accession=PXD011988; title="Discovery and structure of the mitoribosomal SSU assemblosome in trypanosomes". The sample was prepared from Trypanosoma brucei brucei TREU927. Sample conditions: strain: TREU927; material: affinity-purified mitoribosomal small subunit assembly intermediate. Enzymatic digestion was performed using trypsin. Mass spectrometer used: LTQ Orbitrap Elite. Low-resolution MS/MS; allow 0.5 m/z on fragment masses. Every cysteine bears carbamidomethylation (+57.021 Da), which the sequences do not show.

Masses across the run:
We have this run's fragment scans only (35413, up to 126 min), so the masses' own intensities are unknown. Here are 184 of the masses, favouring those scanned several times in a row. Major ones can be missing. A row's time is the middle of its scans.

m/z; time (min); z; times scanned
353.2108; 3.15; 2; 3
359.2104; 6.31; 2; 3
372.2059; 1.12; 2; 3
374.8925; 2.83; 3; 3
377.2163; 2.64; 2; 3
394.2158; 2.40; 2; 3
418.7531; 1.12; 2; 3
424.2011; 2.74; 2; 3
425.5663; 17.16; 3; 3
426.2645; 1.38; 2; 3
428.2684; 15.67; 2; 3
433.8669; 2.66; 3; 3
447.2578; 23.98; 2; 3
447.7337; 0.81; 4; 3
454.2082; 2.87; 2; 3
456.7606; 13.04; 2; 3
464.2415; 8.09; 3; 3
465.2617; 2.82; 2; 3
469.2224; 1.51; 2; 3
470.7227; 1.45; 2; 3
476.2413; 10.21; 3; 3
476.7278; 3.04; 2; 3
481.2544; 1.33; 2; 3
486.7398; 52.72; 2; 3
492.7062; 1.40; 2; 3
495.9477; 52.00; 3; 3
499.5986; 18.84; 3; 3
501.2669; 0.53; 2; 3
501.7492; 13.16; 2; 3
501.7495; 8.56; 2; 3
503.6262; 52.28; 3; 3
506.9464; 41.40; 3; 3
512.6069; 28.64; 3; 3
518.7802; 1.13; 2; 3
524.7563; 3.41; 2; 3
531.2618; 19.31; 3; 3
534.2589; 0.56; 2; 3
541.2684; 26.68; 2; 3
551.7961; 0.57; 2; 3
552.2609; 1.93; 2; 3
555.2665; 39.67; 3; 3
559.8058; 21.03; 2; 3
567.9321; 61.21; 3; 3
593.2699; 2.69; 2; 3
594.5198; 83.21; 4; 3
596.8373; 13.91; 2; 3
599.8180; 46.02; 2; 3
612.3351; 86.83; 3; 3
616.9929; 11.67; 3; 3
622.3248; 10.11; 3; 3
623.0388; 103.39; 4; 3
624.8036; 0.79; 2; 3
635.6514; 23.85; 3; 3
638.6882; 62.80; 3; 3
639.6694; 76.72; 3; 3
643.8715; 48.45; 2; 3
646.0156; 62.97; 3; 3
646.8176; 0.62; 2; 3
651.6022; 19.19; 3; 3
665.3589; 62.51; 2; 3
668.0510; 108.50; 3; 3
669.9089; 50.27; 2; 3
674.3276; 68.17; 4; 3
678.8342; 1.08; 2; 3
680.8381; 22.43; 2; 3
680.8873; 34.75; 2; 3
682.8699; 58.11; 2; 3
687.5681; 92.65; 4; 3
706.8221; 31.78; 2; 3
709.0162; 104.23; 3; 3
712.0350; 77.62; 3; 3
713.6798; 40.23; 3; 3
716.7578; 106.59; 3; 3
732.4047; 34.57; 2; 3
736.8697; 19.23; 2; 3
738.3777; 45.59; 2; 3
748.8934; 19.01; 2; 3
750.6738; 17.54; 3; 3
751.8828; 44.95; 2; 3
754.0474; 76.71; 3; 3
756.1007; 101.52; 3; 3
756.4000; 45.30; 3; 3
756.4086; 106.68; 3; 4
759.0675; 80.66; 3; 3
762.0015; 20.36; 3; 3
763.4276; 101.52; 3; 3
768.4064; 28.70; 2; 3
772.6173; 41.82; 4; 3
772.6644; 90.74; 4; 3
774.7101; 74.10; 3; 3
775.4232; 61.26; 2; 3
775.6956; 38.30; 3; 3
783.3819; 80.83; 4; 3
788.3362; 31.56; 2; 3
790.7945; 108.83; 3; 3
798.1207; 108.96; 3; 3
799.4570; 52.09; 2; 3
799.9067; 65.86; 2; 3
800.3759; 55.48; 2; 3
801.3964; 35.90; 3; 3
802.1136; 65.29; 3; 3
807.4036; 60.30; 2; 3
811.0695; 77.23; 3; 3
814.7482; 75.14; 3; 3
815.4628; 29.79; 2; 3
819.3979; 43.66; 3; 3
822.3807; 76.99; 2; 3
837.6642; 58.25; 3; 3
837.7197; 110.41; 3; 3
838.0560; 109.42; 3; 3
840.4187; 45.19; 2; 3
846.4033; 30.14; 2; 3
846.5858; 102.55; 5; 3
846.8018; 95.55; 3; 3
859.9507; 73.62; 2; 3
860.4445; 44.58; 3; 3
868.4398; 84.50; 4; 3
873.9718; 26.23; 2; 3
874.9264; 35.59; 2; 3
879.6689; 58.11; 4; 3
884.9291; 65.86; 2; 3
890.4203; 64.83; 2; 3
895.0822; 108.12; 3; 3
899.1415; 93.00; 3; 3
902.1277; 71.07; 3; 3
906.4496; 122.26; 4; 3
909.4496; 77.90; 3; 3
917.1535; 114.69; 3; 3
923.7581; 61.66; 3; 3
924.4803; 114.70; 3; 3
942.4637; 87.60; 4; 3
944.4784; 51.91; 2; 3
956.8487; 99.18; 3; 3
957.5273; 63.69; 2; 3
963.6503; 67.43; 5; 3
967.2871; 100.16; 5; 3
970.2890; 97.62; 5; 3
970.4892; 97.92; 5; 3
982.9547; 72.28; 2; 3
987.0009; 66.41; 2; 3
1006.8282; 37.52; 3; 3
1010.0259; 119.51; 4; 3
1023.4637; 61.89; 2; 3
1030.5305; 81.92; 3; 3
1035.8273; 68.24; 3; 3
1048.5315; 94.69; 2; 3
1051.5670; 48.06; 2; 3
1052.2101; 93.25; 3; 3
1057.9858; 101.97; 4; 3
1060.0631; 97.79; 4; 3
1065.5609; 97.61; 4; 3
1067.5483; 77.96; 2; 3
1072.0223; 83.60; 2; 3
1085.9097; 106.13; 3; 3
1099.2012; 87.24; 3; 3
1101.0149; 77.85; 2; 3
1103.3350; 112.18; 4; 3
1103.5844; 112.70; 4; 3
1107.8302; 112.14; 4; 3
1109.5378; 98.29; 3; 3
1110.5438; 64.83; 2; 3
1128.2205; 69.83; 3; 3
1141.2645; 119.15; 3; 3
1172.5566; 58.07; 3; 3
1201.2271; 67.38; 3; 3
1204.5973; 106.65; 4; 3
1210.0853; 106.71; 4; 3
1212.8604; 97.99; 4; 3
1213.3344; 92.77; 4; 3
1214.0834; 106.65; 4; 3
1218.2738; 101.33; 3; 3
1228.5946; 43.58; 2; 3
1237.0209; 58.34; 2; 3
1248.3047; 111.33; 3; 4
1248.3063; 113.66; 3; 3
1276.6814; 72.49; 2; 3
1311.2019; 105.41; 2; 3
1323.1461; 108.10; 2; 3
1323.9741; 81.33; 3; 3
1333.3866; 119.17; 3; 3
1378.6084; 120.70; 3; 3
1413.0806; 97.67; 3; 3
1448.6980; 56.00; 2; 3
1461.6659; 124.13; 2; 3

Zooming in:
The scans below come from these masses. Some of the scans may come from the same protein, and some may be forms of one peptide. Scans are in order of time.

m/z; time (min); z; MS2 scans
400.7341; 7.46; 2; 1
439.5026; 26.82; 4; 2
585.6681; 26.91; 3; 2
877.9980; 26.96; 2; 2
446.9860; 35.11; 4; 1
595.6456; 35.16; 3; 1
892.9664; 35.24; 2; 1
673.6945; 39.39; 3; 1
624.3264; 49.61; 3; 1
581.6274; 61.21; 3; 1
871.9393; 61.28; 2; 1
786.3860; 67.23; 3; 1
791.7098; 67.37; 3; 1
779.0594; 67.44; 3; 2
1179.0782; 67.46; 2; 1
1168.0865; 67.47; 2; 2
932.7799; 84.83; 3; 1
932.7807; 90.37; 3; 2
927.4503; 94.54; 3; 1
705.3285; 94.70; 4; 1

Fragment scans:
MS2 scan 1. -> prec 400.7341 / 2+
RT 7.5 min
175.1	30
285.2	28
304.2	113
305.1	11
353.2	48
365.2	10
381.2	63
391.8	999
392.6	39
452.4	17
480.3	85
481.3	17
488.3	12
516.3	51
Fragment assignments:
m/z 391.8: precursor-18^2
m/z 304.2: y2
m/z 480.3: b5-17
m/z 381.2: b4-17
m/z 516.3: y4
m/z 175.1: y1
m/z 285.2: b3
m/z 481.3: b5-17 13C
Possible sequences:
1. QGVLVER | confident

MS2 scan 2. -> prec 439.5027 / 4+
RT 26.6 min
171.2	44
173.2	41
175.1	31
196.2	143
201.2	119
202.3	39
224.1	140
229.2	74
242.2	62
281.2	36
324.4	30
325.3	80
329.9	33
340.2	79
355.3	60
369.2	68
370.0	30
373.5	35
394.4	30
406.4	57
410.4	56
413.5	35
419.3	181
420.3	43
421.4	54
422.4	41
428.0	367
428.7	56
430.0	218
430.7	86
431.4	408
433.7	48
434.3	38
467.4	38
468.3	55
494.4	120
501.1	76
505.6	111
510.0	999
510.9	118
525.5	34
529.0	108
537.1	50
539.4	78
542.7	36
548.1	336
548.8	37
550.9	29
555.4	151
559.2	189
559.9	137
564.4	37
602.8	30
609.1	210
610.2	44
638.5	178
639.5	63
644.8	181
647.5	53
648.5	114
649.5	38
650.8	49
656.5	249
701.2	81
Fragment assignments:
m/z 510.0: y9^2
m/z 548.1: y16^3
m/z 430.0: y12^3
m/z 609.1: y11^2
m/z 559.2: y10^2
m/z 644.8: y12^2
m/z 638.5: b7
m/z 224.1: b3-18
m/z 505.6: y14^3
m/z 529.0: y15^3
m/z 701.2: y13^2
m/z 539.4: b6
m/z 639.5: b7 13C
m/z 242.2: b3
m/z 355.3: b4
m/z 468.3: b5
m/z 647.5: y6
m/z 171.2: b2
Possible sequences:
1. IGALLAVVPHHNISADK | confident

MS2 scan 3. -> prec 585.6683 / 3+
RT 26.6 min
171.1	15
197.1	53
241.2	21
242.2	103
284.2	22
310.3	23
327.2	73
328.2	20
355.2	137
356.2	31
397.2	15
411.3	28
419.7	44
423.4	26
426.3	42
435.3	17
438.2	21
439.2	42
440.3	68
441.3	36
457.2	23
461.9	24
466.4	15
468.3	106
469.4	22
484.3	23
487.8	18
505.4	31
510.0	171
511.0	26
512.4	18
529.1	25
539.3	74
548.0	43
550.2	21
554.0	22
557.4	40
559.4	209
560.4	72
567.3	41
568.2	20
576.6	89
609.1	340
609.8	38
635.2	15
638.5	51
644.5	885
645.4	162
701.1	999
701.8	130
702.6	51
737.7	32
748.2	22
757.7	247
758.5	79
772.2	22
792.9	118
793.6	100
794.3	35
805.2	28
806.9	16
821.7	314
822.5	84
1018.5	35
The same neutral mass as scan 2, at another charge and at about the same time. The peaks in common include that scan's b5, b6, b7, y9^2, y10^2, y11^2, y12^2 and y13^2.
Fragment assignments:
m/z 701.1: y13^2
m/z 644.5: y12^2
m/z 609.1: y11^2
m/z 821.7: y16^2
m/z 757.7: y14^2
m/z 559.4: y10^2
m/z 510.0: y9^2
m/z 355.2: b4
m/z 792.9: y15^2
m/z 468.3: b5
m/z 242.2: b3
m/z 539.3: b6
m/z 327.2: a4
m/z 638.5: b7
m/z 1018.5: y9
m/z 356.2: b4 13C
m/z 469.4: b5 13C
m/z 171.1: b2
Possible sequences:
1. IGALLAVVPHHNISADK | confident

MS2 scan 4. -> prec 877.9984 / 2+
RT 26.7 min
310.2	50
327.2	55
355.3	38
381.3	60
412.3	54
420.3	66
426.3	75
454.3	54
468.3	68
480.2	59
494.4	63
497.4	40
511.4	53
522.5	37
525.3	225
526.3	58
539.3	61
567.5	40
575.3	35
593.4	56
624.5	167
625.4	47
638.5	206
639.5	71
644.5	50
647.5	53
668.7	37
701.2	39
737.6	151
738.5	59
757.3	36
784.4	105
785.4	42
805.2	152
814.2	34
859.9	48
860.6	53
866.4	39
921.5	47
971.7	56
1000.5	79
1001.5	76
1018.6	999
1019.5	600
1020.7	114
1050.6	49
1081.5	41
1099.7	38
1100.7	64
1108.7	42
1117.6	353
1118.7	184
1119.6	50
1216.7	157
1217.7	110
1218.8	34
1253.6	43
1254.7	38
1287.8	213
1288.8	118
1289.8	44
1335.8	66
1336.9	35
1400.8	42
Same neutral mass as scan 2, at another charge and at about the same time. The peaks in common include that scan's b4, b5, b6, b7, y6 and y12^2.
Fragment assignments:
m/z 1018.6: y9
m/z 1019.5: y9 13C
m/z 1117.6: y10
m/z 1287.8: y12
m/z 638.5: b7
m/z 1118.7: y10 13C
m/z 1216.7: y11
m/z 805.2: b16^2
m/z 737.6: b8
m/z 1288.8: y12 13C
m/z 1217.7: y11 13C
m/z 784.4: y7
m/z 1000.5: y9-18
m/z 639.5: b7 13C
m/z 468.3: b5
m/z 420.3: y4
m/z 1335.8: b13
m/z 539.3: b6
m/z 738.5: b8 13C
m/z 971.7: b10
m/z 647.5: y6
m/z 511.4: a6
m/z 644.5: y12^2
m/z 921.5: y8
m/z 1400.8: y13
m/z 1108.7: b11
m/z 785.4: y7 13C
m/z 355.3: b4
m/z 1099.7: y10-18
m/z 1336.9: b13 13C
Possible sequences:
1. IGALLAVVPHHNISADK | confident

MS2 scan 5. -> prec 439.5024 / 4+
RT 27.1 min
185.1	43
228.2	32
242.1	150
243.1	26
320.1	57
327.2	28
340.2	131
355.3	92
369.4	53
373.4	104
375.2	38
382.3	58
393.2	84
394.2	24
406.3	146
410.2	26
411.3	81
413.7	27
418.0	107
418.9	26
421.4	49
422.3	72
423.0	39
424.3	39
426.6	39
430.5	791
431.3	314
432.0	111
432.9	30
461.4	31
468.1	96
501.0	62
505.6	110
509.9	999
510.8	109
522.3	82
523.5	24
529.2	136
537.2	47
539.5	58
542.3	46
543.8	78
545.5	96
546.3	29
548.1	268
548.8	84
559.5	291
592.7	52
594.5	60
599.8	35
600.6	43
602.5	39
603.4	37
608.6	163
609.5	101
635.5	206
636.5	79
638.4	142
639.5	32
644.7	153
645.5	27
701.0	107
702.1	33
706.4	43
The same precursor as scan 2. Shared peaks include scan 2's b4, b7, y9^2, y10^2, y12^2, y13^2, y15^3 and y16^3.
Fragment assignments:
m/z 509.9: y9^2
m/z 559.5: y10^2
m/z 548.1: y16^3
m/z 635.5: y12-18^2
m/z 644.7: y12^2
m/z 242.1: b3
m/z 638.4: b7
m/z 529.2: y15^3
m/z 418.0: b9^2
m/z 701.0: y13^2
m/z 373.4: y10^3
m/z 355.3: b4
m/z 639.5: b7 13C
Possible sequences:
1. IGALLAVVPHHNISADK | confident

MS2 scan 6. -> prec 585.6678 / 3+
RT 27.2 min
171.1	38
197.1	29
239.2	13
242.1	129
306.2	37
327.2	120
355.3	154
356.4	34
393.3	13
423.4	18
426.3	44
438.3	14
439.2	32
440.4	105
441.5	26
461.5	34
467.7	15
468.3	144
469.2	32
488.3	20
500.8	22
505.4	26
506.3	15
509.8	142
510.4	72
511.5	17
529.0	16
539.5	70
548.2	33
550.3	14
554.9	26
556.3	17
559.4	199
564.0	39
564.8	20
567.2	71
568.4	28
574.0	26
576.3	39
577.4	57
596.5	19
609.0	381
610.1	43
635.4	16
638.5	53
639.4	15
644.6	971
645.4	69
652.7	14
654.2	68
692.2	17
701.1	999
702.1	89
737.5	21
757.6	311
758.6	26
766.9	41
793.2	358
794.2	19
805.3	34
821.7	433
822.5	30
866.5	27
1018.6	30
The same neutral mass as scan 2, at another charge. The peaks in common include that scan's b5, b6, b7, y9^2, y10^2, y11^2, y12^2 and y13^2.
Fragment assignments:
m/z 701.1: y13^2
m/z 644.6: y12^2
m/z 821.7: y16^2
m/z 609.0: y11^2
m/z 793.2: y15^2
m/z 757.6: y14^2
m/z 559.4: y10^2
m/z 355.3: b4
m/z 468.3: b5
m/z 509.8: y9^2
m/z 242.1: b3
m/z 327.2: a4
m/z 440.4: a5
m/z 539.5: b6
m/z 638.5: b7
m/z 171.1: b2
m/z 461.5: y8^2
m/z 356.4: b4 13C
m/z 469.2: b5 13C
m/z 1018.6: y9
m/z 554.9: b11^2
m/z 737.5: b8
m/z 639.4: b7 13C
Possible sequences:
1. IGALLAVVPHHNISADK | confident

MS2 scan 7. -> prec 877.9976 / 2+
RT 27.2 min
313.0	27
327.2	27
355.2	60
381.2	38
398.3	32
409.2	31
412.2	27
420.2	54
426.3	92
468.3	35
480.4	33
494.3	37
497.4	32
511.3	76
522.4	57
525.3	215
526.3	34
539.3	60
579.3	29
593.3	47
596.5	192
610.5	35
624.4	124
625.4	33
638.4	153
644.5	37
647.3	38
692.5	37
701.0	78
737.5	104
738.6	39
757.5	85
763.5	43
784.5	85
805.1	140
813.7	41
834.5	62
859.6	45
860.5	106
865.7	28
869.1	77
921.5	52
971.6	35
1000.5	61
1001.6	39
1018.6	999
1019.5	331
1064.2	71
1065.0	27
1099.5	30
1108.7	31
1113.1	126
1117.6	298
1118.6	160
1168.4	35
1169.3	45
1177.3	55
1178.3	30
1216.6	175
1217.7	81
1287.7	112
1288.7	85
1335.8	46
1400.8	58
The same neutral mass as scan 5, in a different charge state and at about the same time. The peaks in common include that scan's b4, b7, y12^2 and y13^2.
Fragment assignments:
m/z 1018.6: y9
m/z 1019.5: y9 13C
m/z 1117.6: y10
m/z 1216.6: y11
m/z 1118.6: y10 13C
m/z 638.4: b7
m/z 805.1: b16^2
m/z 1287.7: y12
m/z 737.5: b8
m/z 784.5: y7
m/z 757.5: y14^2
m/z 1288.7: y12 13C
m/z 1217.7: y11 13C
m/z 701.0: y13^2
m/z 869.1: precursor-18^2
m/z 511.3: a6
m/z 834.5: b9
m/z 1000.5: y9-18
m/z 355.2: b4
m/z 539.3: b6
m/z 1400.8: y13
m/z 522.4: b6-17
m/z 420.2: y4
m/z 921.5: y8
m/z 1335.8: b13
m/z 738.6: b8 13C
m/z 647.3: y6
m/z 644.5: y12^2
m/z 971.6: b10
m/z 610.5: a7
m/z 468.3: b5
m/z 1108.7: b11
m/z 1099.5: y10-18
m/z 327.2: a4
Possible sequences:
1. IGALLAVVPHHNISADK | confident

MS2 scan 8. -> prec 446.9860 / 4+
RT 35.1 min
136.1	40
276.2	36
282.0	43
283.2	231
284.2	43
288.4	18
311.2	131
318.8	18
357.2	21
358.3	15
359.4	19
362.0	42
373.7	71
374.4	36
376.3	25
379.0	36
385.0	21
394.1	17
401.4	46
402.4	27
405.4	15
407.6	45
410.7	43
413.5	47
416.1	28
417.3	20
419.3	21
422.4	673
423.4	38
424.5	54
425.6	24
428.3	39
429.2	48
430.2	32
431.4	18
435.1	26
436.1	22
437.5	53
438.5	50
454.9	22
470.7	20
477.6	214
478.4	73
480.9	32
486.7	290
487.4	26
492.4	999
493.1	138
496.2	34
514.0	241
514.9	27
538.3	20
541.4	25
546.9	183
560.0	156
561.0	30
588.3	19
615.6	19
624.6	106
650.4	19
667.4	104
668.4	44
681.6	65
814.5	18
Fragment assignments:
m/z 492.4: y12^3
m/z 422.4: y7^2
m/z 486.7: y8^2
m/z 514.0: b12^3
m/z 283.2: a2
m/z 546.9: y13^3
m/z 560.0: y9^2
m/z 311.2: b2
m/z 624.6: y10^2
m/z 667.4: b5
m/z 681.6: y11^2
m/z 668.4: b5 13C
m/z 136.1: imm Y
Possible sequences:
1. FYLNEFQPHHLIAR | confident

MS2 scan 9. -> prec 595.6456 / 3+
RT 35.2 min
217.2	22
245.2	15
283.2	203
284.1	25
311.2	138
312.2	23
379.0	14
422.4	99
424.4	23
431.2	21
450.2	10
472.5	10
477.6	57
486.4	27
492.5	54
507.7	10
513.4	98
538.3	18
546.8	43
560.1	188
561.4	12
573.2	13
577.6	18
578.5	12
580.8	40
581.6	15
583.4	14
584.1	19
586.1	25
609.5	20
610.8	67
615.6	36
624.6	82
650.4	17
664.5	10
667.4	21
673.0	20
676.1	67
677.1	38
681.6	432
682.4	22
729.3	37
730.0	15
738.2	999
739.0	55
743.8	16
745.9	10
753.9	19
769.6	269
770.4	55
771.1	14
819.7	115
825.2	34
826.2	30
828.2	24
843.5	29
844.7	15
Same neutral mass as scan 8, at another charge and at about the same time. The peaks in common include that scan's b2, b5, y7^2, y9^2, y10^2 and y11^2.
Fragment assignments:
m/z 738.2: y12^2
m/z 681.6: y11^2
m/z 283.2: a2
m/z 560.1: y9^2
m/z 311.2: b2
m/z 819.7: y13^2
m/z 422.4: y7^2
m/z 624.6: y10^2
m/z 843.5: y7
m/z 424.4: b3
m/z 667.4: b5
m/z 609.5: y5
m/z 844.7: y7 13C
Possible sequences:
1. FYLNEFQPHHLIAR | confident

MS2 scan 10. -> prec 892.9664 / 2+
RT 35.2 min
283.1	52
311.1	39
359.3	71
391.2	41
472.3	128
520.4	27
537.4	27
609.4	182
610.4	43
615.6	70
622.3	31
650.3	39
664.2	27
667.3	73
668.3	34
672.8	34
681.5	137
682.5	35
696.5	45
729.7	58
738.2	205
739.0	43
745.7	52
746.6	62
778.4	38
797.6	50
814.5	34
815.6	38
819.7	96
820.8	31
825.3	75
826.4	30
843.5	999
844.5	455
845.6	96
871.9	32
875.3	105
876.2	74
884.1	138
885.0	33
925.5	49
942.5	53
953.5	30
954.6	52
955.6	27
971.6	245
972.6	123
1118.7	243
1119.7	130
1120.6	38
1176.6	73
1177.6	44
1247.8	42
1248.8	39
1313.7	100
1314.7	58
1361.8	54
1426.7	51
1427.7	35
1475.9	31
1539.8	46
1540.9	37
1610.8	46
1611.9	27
Same neutral mass as scan 9, at another charge and at about the same time. The peaks in common include that scan's b2, b5, y5, y7, y11^2, y12^2 and y13^2.
Fragment assignments:
m/z 843.5: y7
m/z 844.5: y7 13C
m/z 971.6: y8
m/z 1118.7: y9
m/z 738.2: y12^2
m/z 609.4: y5
m/z 884.1: precursor-18^2
m/z 681.5: y11^2
m/z 1119.7: y9 13C
m/z 472.3: y4
m/z 972.6: y8 13C
m/z 1313.7: b10
m/z 819.7: y13^2
m/z 667.3: b5
m/z 1176.6: b9
m/z 359.3: y3
m/z 746.6: y6
m/z 1314.7: b10 13C
m/z 1361.8: y11
m/z 942.5: b7
m/z 283.1: a2
m/z 954.6: y8-17
m/z 1426.7: b11
m/z 925.5: b7-17
m/z 1610.8: b13
m/z 1539.8: b12
m/z 1177.6: b9 13C
m/z 610.4: y5 13C
m/z 1247.8: y10
m/z 311.1: b2
m/z 650.3: b5-17
m/z 1248.8: y10 13C
m/z 1540.9: b12 13C
m/z 1427.7: b11 13C
m/z 814.5: b6
m/z 668.3: b5 13C
m/z 953.5: y8-18
m/z 955.6: y8-17 13C
m/z 1611.9: b13 13C
m/z 520.4: b4-18
Possible sequences:
1. FYLNEFQPHHLIAR | confident

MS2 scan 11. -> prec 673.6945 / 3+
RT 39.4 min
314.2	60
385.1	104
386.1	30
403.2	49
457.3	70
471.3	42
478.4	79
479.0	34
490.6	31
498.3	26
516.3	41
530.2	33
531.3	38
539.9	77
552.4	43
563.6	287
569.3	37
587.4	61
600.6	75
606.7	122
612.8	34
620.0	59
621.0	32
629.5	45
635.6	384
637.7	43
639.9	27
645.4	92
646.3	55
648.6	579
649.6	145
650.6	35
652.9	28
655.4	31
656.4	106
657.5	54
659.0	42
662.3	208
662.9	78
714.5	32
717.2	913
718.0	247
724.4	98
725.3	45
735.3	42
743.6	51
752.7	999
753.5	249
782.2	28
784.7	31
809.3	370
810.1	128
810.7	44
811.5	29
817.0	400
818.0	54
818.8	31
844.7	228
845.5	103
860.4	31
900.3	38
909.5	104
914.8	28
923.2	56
Fragment assignments:
m/z 752.7: y14^2
m/z 717.2: y13^2
m/z 648.6: y12^2
m/z 635.6: y18^3
m/z 809.3: y15^2
m/z 563.6: y10^2 or y16^3
m/z 844.7: y16^2
m/z 606.7: y17^3
m/z 385.1: b4-18
m/z 724.4: b7
m/z 457.3: y4
m/z 587.4: b6
m/z 620.0: y11^2
m/z 403.2: b4
m/z 725.3: b7 13C
m/z 516.3: b5
Possible sequences:
1. N[Deamidated]SEALAHGLLQTGLRPGQR | likely

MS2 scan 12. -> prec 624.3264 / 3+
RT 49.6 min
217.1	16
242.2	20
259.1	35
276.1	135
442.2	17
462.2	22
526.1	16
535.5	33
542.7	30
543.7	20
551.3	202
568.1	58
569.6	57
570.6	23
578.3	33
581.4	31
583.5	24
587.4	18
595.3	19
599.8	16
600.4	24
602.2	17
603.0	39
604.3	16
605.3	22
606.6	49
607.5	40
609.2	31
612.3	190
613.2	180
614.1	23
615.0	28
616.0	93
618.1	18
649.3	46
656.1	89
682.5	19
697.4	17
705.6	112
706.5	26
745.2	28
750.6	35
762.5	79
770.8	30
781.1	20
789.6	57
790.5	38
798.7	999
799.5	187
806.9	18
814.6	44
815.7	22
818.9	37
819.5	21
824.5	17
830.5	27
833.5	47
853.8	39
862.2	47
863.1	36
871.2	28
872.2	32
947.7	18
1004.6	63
Fragment assignments:
m/z 798.7: y12^2
m/z 276.1: b2
m/z 705.6: y11^2
m/z 656.1: y10^2
m/z 535.5: y4
m/z 462.2: b3
Possible sequences:
1. FQWVHSQEFFFLKK | confident

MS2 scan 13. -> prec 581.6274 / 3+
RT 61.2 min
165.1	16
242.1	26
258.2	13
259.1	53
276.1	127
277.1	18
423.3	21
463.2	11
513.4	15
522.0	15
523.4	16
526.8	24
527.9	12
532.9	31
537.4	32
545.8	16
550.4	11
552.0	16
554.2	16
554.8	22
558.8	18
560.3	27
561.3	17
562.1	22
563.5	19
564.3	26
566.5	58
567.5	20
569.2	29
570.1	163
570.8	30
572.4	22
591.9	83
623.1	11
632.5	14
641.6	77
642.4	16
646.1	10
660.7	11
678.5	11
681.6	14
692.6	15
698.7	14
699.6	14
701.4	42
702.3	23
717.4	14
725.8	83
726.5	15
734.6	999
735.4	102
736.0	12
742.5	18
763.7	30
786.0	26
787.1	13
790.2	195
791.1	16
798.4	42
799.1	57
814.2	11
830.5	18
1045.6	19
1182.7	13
Compared with scan 12, the neutral mass is about 128.10 Da lighter. Shared peaks include that scan's b2. Shifted by that mass, divided by the ion's charge: scan 12's y10^2 to 591.9 (y9^2 here), y11^2 to 641.6 (y10^2 here), y12^2 to 734.6 (y11^2 here).
Fragment assignments:
m/z 734.6: y11^2
m/z 790.2: b12-18^2 or y12-17^2
m/z 276.1: b2
m/z 591.9: y9^2
m/z 725.8: y11-18^2 or y11-17^2
m/z 641.6: y10^2
m/z 259.1: b2-17
m/z 701.4: y5
m/z 798.4: y12^2
m/z 537.4: y4-17
m/z 532.9: y12^3
m/z 242.1: y2-18
m/z 702.3: y5 13C
Possible sequences:
1. FQWVHSQEFFFLK | confident

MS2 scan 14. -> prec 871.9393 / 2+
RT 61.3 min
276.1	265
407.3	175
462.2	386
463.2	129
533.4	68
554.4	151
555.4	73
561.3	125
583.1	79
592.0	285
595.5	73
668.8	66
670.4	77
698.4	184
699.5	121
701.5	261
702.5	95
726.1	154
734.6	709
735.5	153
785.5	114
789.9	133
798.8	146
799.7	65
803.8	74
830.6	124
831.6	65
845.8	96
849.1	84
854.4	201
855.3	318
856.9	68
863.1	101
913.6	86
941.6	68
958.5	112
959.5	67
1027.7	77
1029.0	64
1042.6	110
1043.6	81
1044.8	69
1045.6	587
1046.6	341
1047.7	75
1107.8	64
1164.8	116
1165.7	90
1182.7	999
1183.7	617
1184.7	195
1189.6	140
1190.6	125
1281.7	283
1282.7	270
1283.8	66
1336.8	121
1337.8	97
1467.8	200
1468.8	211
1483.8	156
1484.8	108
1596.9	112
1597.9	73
Same neutral mass as scan 13, in a different charge state and at about the same time. Shared peaks include scan 13's b2, y5, y9^2 and y11^2.
Fragment assignments:
m/z 1182.7: y9
m/z 734.6: y11^2
m/z 1183.7: y9 13C
m/z 1045.6: y8
m/z 462.2: b3
m/z 1046.6: y8 13C
m/z 592.0: y9^2
m/z 1281.7: y10
m/z 1282.7: y10 13C
m/z 276.1: b2
m/z 701.5: y5
m/z 1468.8: y11 13C
m/z 1467.8: y11
m/z 698.4: b5
m/z 407.3: y3
m/z 1483.8: b11
m/z 554.4: y4
m/z 798.8: y12^2 or b12^2
m/z 1189.6: b9
m/z 463.2: b3 13C
m/z 561.3: b4
m/z 1190.6: b9 13C
m/z 830.6: y6
m/z 1336.8: b10
m/z 785.5: b6
m/z 1596.9: b12
m/z 958.5: y7
m/z 1042.6: b8
m/z 1484.8: b11 13C
m/z 863.1: precursor-18^2
m/z 1337.8: b10 13C
m/z 702.5: y5 13C
m/z 913.6: b7
m/z 1043.6: b8 13C
m/z 670.4: a5
m/z 1027.7: y8-18
m/z 595.5: b9^2
m/z 555.4: y4 13C
m/z 1597.9: b12 13C
m/z 941.6: y7-17
m/z 533.4: a4
m/z 959.5: y7 13C
m/z 668.8: b10^2
m/z 831.6: y6 13C
Possible sequences:
1. FQWVHSQEFFFLK | confident

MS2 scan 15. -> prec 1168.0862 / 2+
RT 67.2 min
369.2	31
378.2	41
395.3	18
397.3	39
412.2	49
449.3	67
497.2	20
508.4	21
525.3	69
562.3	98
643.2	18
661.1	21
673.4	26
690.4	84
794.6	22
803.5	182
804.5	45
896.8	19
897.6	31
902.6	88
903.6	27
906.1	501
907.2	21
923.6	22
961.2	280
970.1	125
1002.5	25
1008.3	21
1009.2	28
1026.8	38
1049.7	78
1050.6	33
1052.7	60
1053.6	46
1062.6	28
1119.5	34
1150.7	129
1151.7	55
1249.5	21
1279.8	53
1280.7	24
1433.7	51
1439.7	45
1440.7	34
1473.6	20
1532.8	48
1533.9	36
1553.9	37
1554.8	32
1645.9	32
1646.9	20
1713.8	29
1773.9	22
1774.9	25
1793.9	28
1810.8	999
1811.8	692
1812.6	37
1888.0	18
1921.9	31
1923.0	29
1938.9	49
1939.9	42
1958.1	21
Fragment assignments:
m/z 1810.8: y15
m/z 1811.8: y15 13C
m/z 906.1: y15^2
m/z 961.2: y16-18^2
m/z 803.5: y7
m/z 1150.7: y10
m/z 970.1: y16^2
m/z 562.3: y5
m/z 902.6: y8
m/z 690.4: y6
m/z 1049.7: y9
m/z 525.3: b5
m/z 449.3: y4
m/z 1151.7: y10 13C
m/z 1279.8: y11
m/z 1433.7: b12
m/z 1938.9: y16
m/z 1532.8: b13
m/z 1439.7: y12
m/z 804.5: y7 13C
m/z 1939.9: y16 13C
m/z 378.2: y3
m/z 397.3: b4
m/z 1553.9: y13
m/z 1533.9: b13 13C
m/z 1440.7: y12 13C
m/z 1050.6: y9 13C
m/z 1554.8: y13 13C
m/z 1645.9: b14
m/z 1921.9: y16-17
m/z 1923.0: y16-17 13C
m/z 1713.8: y14
m/z 1793.9: y15-17
m/z 903.6: y8 13C
m/z 673.4: y6-17
m/z 1774.9: b15 13C
m/z 1280.7: y11 13C
m/z 1773.9: b15
m/z 508.4: b5-17
m/z 1958.1: b17
m/z 1646.9: b14 13C
Possible sequences:
1. VLAIQPCNCETFVLQLACAK | confident

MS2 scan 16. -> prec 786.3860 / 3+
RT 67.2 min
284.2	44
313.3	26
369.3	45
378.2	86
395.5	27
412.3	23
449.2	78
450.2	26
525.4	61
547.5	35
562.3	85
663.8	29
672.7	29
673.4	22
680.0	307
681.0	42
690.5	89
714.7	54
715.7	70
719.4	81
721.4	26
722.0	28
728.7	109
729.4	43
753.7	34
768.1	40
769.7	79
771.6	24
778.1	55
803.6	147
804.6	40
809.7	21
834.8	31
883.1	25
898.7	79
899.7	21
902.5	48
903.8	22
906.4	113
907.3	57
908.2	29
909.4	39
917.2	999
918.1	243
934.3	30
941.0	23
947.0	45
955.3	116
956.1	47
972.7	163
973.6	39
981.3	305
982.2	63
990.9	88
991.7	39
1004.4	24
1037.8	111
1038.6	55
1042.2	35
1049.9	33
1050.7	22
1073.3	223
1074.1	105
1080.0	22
Fragment assignments: no ion series assigned
Possible sequences: no peptide assigned

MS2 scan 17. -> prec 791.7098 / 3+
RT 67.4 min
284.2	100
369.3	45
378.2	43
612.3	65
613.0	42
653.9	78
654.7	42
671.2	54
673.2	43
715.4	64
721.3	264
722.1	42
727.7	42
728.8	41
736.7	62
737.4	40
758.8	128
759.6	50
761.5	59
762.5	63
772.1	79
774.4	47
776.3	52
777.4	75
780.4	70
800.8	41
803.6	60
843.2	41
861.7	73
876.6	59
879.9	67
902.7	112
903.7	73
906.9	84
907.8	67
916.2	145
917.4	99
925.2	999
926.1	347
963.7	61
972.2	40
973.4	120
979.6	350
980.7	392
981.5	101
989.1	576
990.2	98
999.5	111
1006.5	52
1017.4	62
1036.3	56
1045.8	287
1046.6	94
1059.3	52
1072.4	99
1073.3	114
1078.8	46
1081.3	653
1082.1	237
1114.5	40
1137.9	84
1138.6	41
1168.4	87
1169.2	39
Fragment assignments:
m/z 925.2: y15^2
m/z 1081.3: y18^2
m/z 989.1: y16^2
m/z 1045.8: y17^2
m/z 902.7: y8
m/z 284.2: b3
m/z 906.9: b15^2
m/z 1137.9: y19^2
m/z 903.7: y8 13C
m/z 612.3: b10^2
m/z 803.6: y7
m/z 876.6: y14^2
m/z 378.2: y3
Possible sequences:
1. VLAIQPCNCETFVLQLACAK and a potassium ion in place of a proton (+37.956 Da), position not fixed by the fragments | possible

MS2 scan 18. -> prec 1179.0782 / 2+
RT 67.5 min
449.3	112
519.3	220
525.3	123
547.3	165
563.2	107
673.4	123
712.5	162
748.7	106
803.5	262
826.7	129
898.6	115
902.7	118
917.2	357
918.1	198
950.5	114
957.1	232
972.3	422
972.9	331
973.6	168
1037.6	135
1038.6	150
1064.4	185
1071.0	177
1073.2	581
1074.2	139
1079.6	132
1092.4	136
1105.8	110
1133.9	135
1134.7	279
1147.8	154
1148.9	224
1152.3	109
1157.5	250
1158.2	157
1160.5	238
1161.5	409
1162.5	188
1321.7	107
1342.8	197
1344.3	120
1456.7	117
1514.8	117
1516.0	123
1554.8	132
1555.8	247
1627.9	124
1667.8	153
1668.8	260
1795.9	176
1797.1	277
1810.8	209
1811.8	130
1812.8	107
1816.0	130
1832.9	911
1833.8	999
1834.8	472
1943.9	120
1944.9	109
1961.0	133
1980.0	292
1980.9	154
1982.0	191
Relative to scan 15, this peptide measures about 21.98 Da heavier. The peaks in common include that scan's b5, y4, y7 and y8. Shifted by that mass: that scan's b13 to 1554.8, b14 to 1667.8, b15 to 1795.9, b17 to 1980.0, y15 to 1832.9.
Fragment assignments:
m/z 1833.8: y15 13C
m/z 1832.9: y15
m/z 1073.2: y18^2
m/z 972.3: y16-18^2
m/z 917.2: y15^2
m/z 1980.0: b17
m/z 803.5: y7
m/z 1795.9: b15
m/z 1980.9: b17 13C
m/z 1667.8: b14
m/z 1038.6: b9-18
m/z 1037.6: y17^2
m/z 1961.0: y16
m/z 1554.8: b13
m/z 525.3: b5
m/z 673.4: y6-17
m/z 1943.9: y16-17
m/z 902.7: y8
m/z 449.3: y4
m/z 1944.9: y16-17 13C
Possible sequences:
1. VLAIQPCNCETFVLQLACAK plus a sodium ion in place of a proton (+21.982 Da), site not determined | probable

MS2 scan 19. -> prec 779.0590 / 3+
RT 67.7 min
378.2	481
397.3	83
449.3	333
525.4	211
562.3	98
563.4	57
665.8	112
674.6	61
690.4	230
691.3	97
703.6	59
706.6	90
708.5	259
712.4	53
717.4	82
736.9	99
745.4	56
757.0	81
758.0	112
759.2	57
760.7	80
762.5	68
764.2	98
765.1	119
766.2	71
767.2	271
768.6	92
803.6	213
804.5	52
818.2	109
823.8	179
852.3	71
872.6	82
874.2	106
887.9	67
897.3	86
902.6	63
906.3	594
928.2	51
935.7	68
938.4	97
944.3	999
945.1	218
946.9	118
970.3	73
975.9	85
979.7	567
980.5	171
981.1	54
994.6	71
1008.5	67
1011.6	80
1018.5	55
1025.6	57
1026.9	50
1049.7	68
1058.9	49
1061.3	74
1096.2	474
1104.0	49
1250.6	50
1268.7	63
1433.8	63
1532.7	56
Same neutral mass as scan 15, in a different charge state. The peaks in common include scan 15's y4, y5, y6, y7, y8, y9, y15^2 and y16^2.
Fragment assignments:
m/z 944.3: b16^2
m/z 906.3: y15^2
m/z 979.7: b17^2
m/z 378.2: y3
m/z 449.3: y4
m/z 767.2: b13^2
m/z 708.5: b12-18^2
m/z 690.4: y6
m/z 803.6: y7
m/z 525.4: b5
m/z 823.8: b14^2
m/z 758.0: b13-18^2
m/z 562.3: y5
m/z 691.3: y6 13C
m/z 768.6: y13-18^2
m/z 397.3: b4
m/z 717.4: b12^2
m/z 970.3: y16^2
m/z 1049.7: y9
m/z 902.6: y8
m/z 1433.8: b12
m/z 1532.7: b13
m/z 804.5: y7 13C
Possible sequences:
1. VLAIQPCNCETFVLQLACAK | confident

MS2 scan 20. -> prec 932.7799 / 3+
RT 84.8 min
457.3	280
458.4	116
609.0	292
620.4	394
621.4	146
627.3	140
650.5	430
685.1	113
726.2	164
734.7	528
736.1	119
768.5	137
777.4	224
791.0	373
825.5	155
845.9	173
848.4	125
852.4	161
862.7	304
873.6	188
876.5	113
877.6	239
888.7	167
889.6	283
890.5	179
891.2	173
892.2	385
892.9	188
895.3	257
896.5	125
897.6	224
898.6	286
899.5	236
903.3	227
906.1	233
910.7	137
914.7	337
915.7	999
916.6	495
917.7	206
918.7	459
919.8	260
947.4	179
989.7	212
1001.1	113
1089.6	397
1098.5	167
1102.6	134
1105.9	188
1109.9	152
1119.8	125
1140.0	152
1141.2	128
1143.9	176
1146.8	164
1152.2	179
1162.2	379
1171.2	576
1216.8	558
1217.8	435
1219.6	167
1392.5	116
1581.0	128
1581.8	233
Fragment assignments:
m/z 1216.8: y11
m/z 734.7: b11^2
m/z 1217.8: y11 13C
m/z 620.4: y5
m/z 791.0: b12^2
m/z 609.0: y11^2
m/z 457.3: y4
m/z 877.6: y8
m/z 621.4: y5 13C
m/z 1102.6: y10-17
m/z 1119.8: y10
m/z 458.4: y4 13C
m/z 685.1: b10^2
Possible sequences:
1. NMHFWDM[Oxidation]IYNVIPELGLSYPGQR | possible
2. NM[Oxidation]HFWDMIYNVIPELGLSYPGQR | unlikely

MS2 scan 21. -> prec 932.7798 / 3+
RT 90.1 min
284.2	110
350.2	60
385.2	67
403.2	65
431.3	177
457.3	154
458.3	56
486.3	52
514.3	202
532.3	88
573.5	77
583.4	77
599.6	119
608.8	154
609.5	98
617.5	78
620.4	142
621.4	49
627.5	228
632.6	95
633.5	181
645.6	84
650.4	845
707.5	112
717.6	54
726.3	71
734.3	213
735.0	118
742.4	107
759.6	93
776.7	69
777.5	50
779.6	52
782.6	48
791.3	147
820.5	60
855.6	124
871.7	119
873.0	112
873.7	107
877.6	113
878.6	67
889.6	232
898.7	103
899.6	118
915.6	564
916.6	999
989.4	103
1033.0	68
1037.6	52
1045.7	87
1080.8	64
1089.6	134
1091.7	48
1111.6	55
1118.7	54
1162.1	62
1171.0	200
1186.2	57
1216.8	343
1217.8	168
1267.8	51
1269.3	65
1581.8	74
Fragment assignments:
m/z 1216.8: y11
m/z 734.3: b11^2
m/z 1171.0: b19^2
m/z 1217.8: y11 13C
m/z 608.8: y11^2
m/z 457.3: y4
m/z 791.3: b12^2
m/z 620.4: y5
m/z 877.6: y8
m/z 707.5: y6
m/z 989.4: b16^2
m/z 1045.7: b17^2
m/z 878.6: y8 13C
m/z 820.5: y7
m/z 458.3: y4 13C
m/z 621.4: y5 13C
m/z 1091.7: b8
Possible sequences:
1. NM[Oxidation]HFWDMIYNVIPELGLSYPGQR | likely
2. NMHFWDM[Oxidation]IYNVIPELGLSYPGQR | unlikely

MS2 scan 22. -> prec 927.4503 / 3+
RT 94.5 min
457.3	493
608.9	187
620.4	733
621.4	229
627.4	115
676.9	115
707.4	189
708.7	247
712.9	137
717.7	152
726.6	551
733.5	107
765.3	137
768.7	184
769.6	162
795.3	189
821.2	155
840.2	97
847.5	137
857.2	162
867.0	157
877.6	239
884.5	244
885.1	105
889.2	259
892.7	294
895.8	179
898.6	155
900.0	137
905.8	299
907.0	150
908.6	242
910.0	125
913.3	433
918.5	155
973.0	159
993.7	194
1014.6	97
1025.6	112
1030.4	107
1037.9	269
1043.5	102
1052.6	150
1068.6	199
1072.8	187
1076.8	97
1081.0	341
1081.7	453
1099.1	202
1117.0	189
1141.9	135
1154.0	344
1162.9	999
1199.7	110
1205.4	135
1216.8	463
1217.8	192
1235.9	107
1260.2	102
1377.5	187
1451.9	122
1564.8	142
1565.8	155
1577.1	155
Fragment assignments:
m/z 1162.9: b19^2
m/z 620.4: y5
m/z 726.6: b11^2
m/z 457.3: y4
m/z 1216.8: y11
m/z 1081.0: b18^2
m/z 1037.9: b17^2
m/z 877.6: y8
m/z 621.4: y5 13C
m/z 1217.8: y11 13C
m/z 707.4: y6
m/z 608.9: y11^2
m/z 1565.8: b12 13C
m/z 1564.8: b12
m/z 910.0: y16^2
m/z 1451.9: b11
m/z 676.9: b10^2
m/z 1199.7: y20^2 or y11-17
Possible sequences:
1. NMHFWDMIYNVIPELGLSYPGQR | probable

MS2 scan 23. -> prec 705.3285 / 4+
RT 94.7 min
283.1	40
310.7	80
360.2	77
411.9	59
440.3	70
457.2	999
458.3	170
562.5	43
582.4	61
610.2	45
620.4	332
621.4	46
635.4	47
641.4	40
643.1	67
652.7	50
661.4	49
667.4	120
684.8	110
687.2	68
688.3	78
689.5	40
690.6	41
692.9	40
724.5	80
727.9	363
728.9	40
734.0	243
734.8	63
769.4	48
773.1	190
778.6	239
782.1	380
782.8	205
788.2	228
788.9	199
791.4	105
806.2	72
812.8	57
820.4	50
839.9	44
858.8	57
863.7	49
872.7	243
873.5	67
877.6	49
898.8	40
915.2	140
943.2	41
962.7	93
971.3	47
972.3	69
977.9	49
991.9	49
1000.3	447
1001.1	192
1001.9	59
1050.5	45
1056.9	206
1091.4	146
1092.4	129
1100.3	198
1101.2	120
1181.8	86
Against scan 22, the neutral mass is about 37.96 Da heavier. Shared peaks include that scan's y4, y5 and y8. Shifted by that mass, divided by the ion's charge: that scan's b17^2 to 1056.9, b18^2 to 1100.3, b19^2 to 1181.8.
Fragment assignments:
m/z 457.2: y4
m/z 1000.3: b16^2
m/z 620.4: y5
m/z 734.0: y13^2
m/z 872.7: y15^2
m/z 1056.9: b17^2
m/z 782.8: b12^2
m/z 1100.3: b18^2
m/z 458.3: y4 13C
m/z 915.2: b14^2
m/z 684.8: y12^2
m/z 791.4: y14^2
m/z 962.7: b15-18^2 or b7
m/z 1181.8: b19^2
m/z 310.7: y5^2
m/z 360.2: y3
m/z 440.3: y4-17
m/z 820.4: y7
m/z 877.6: y8
m/z 621.4: y5 13C
Possible sequences:
1. NMHFWDMIYNVIPELGLSYPGQR and a potassium ion in place of a proton (+37.956 Da), position not fixed by the fragments | probable

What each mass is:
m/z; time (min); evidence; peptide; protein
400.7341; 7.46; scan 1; QGVLVER; Tb06.4M18.120
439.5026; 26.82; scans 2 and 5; IGALLAVVPHHNISADK; Tb06.4M18.120
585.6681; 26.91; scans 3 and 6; IGALLAVVPHHNISADK; Tb06.4M18.120
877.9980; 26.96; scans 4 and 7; IGALLAVVPHHNISADK; Tb06.4M18.120
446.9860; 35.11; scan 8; FYLNEFQPHHLIAR; Tb06.4M18.120
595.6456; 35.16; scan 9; FYLNEFQPHHLIAR; Tb06.4M18.120
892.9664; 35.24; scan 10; FYLNEFQPHHLIAR; Tb06.4M18.120
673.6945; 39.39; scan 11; N[Deamidated]SEALAHGLLQTGLRPGQR (uncertain); Tb06.4M18.120, if the peptide is right
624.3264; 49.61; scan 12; FQWVHSQEFFFLKK; Tb06.4M18.120
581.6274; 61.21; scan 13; FQWVHSQEFFFLK; Tb06.4M18.120
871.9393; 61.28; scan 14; FQWVHSQEFFFLK; Tb06.4M18.120
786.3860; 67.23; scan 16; not assigned; -
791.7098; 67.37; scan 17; VLAIQPCNCETFVLQLACAK and a potassium ion in place of a proton (+37.956 Da), position not fixed by the fragments (only a guess); Tb06.4M18.120, if the peptide is right
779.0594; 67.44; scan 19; VLAIQPCNCETFVLQLACAK; Tb06.4M18.120
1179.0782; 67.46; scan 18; VLAIQPCNCETFVLQLACAK + a sodium ion in place of a proton (+21.982 Da) (site open); Tb06.4M18.120
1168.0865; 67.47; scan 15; VLAIQPCNCETFVLQLACAK; Tb06.4M18.120
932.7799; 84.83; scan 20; NMHFWDM[Oxidation]IYNVIPELGLSYPGQR (site uncertain); Tb06.4M18.120
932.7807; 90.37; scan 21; NM[Oxidation]HFWDMIYNVIPELGLSYPGQR (site uncertain); Tb06.4M18.120
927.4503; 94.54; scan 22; NMHFWDMIYNVIPELGLSYPGQR; Tb06.4M18.120
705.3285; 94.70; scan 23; NMHFWDMIYNVIPELGLSYPGQR, carrying a potassium ion in place of a proton (+37.956 Da) at an undetermined site; Tb06.4M18.120

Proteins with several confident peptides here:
- Scans 1, 2, 3, 4, 5, 6, 7, 8, 9, 10, 12, 13, 14, 15, 18, 19, 20, 21, 22 and 23: 7 peptides of AMP-dependent synthetase/ligase domain-containing protein (Tb06.4M18.120, Q584V5). These scans cover residues 117-153, 156-169 and 179-222 of its 523 residues. Scans 11 and 17 may belong here too.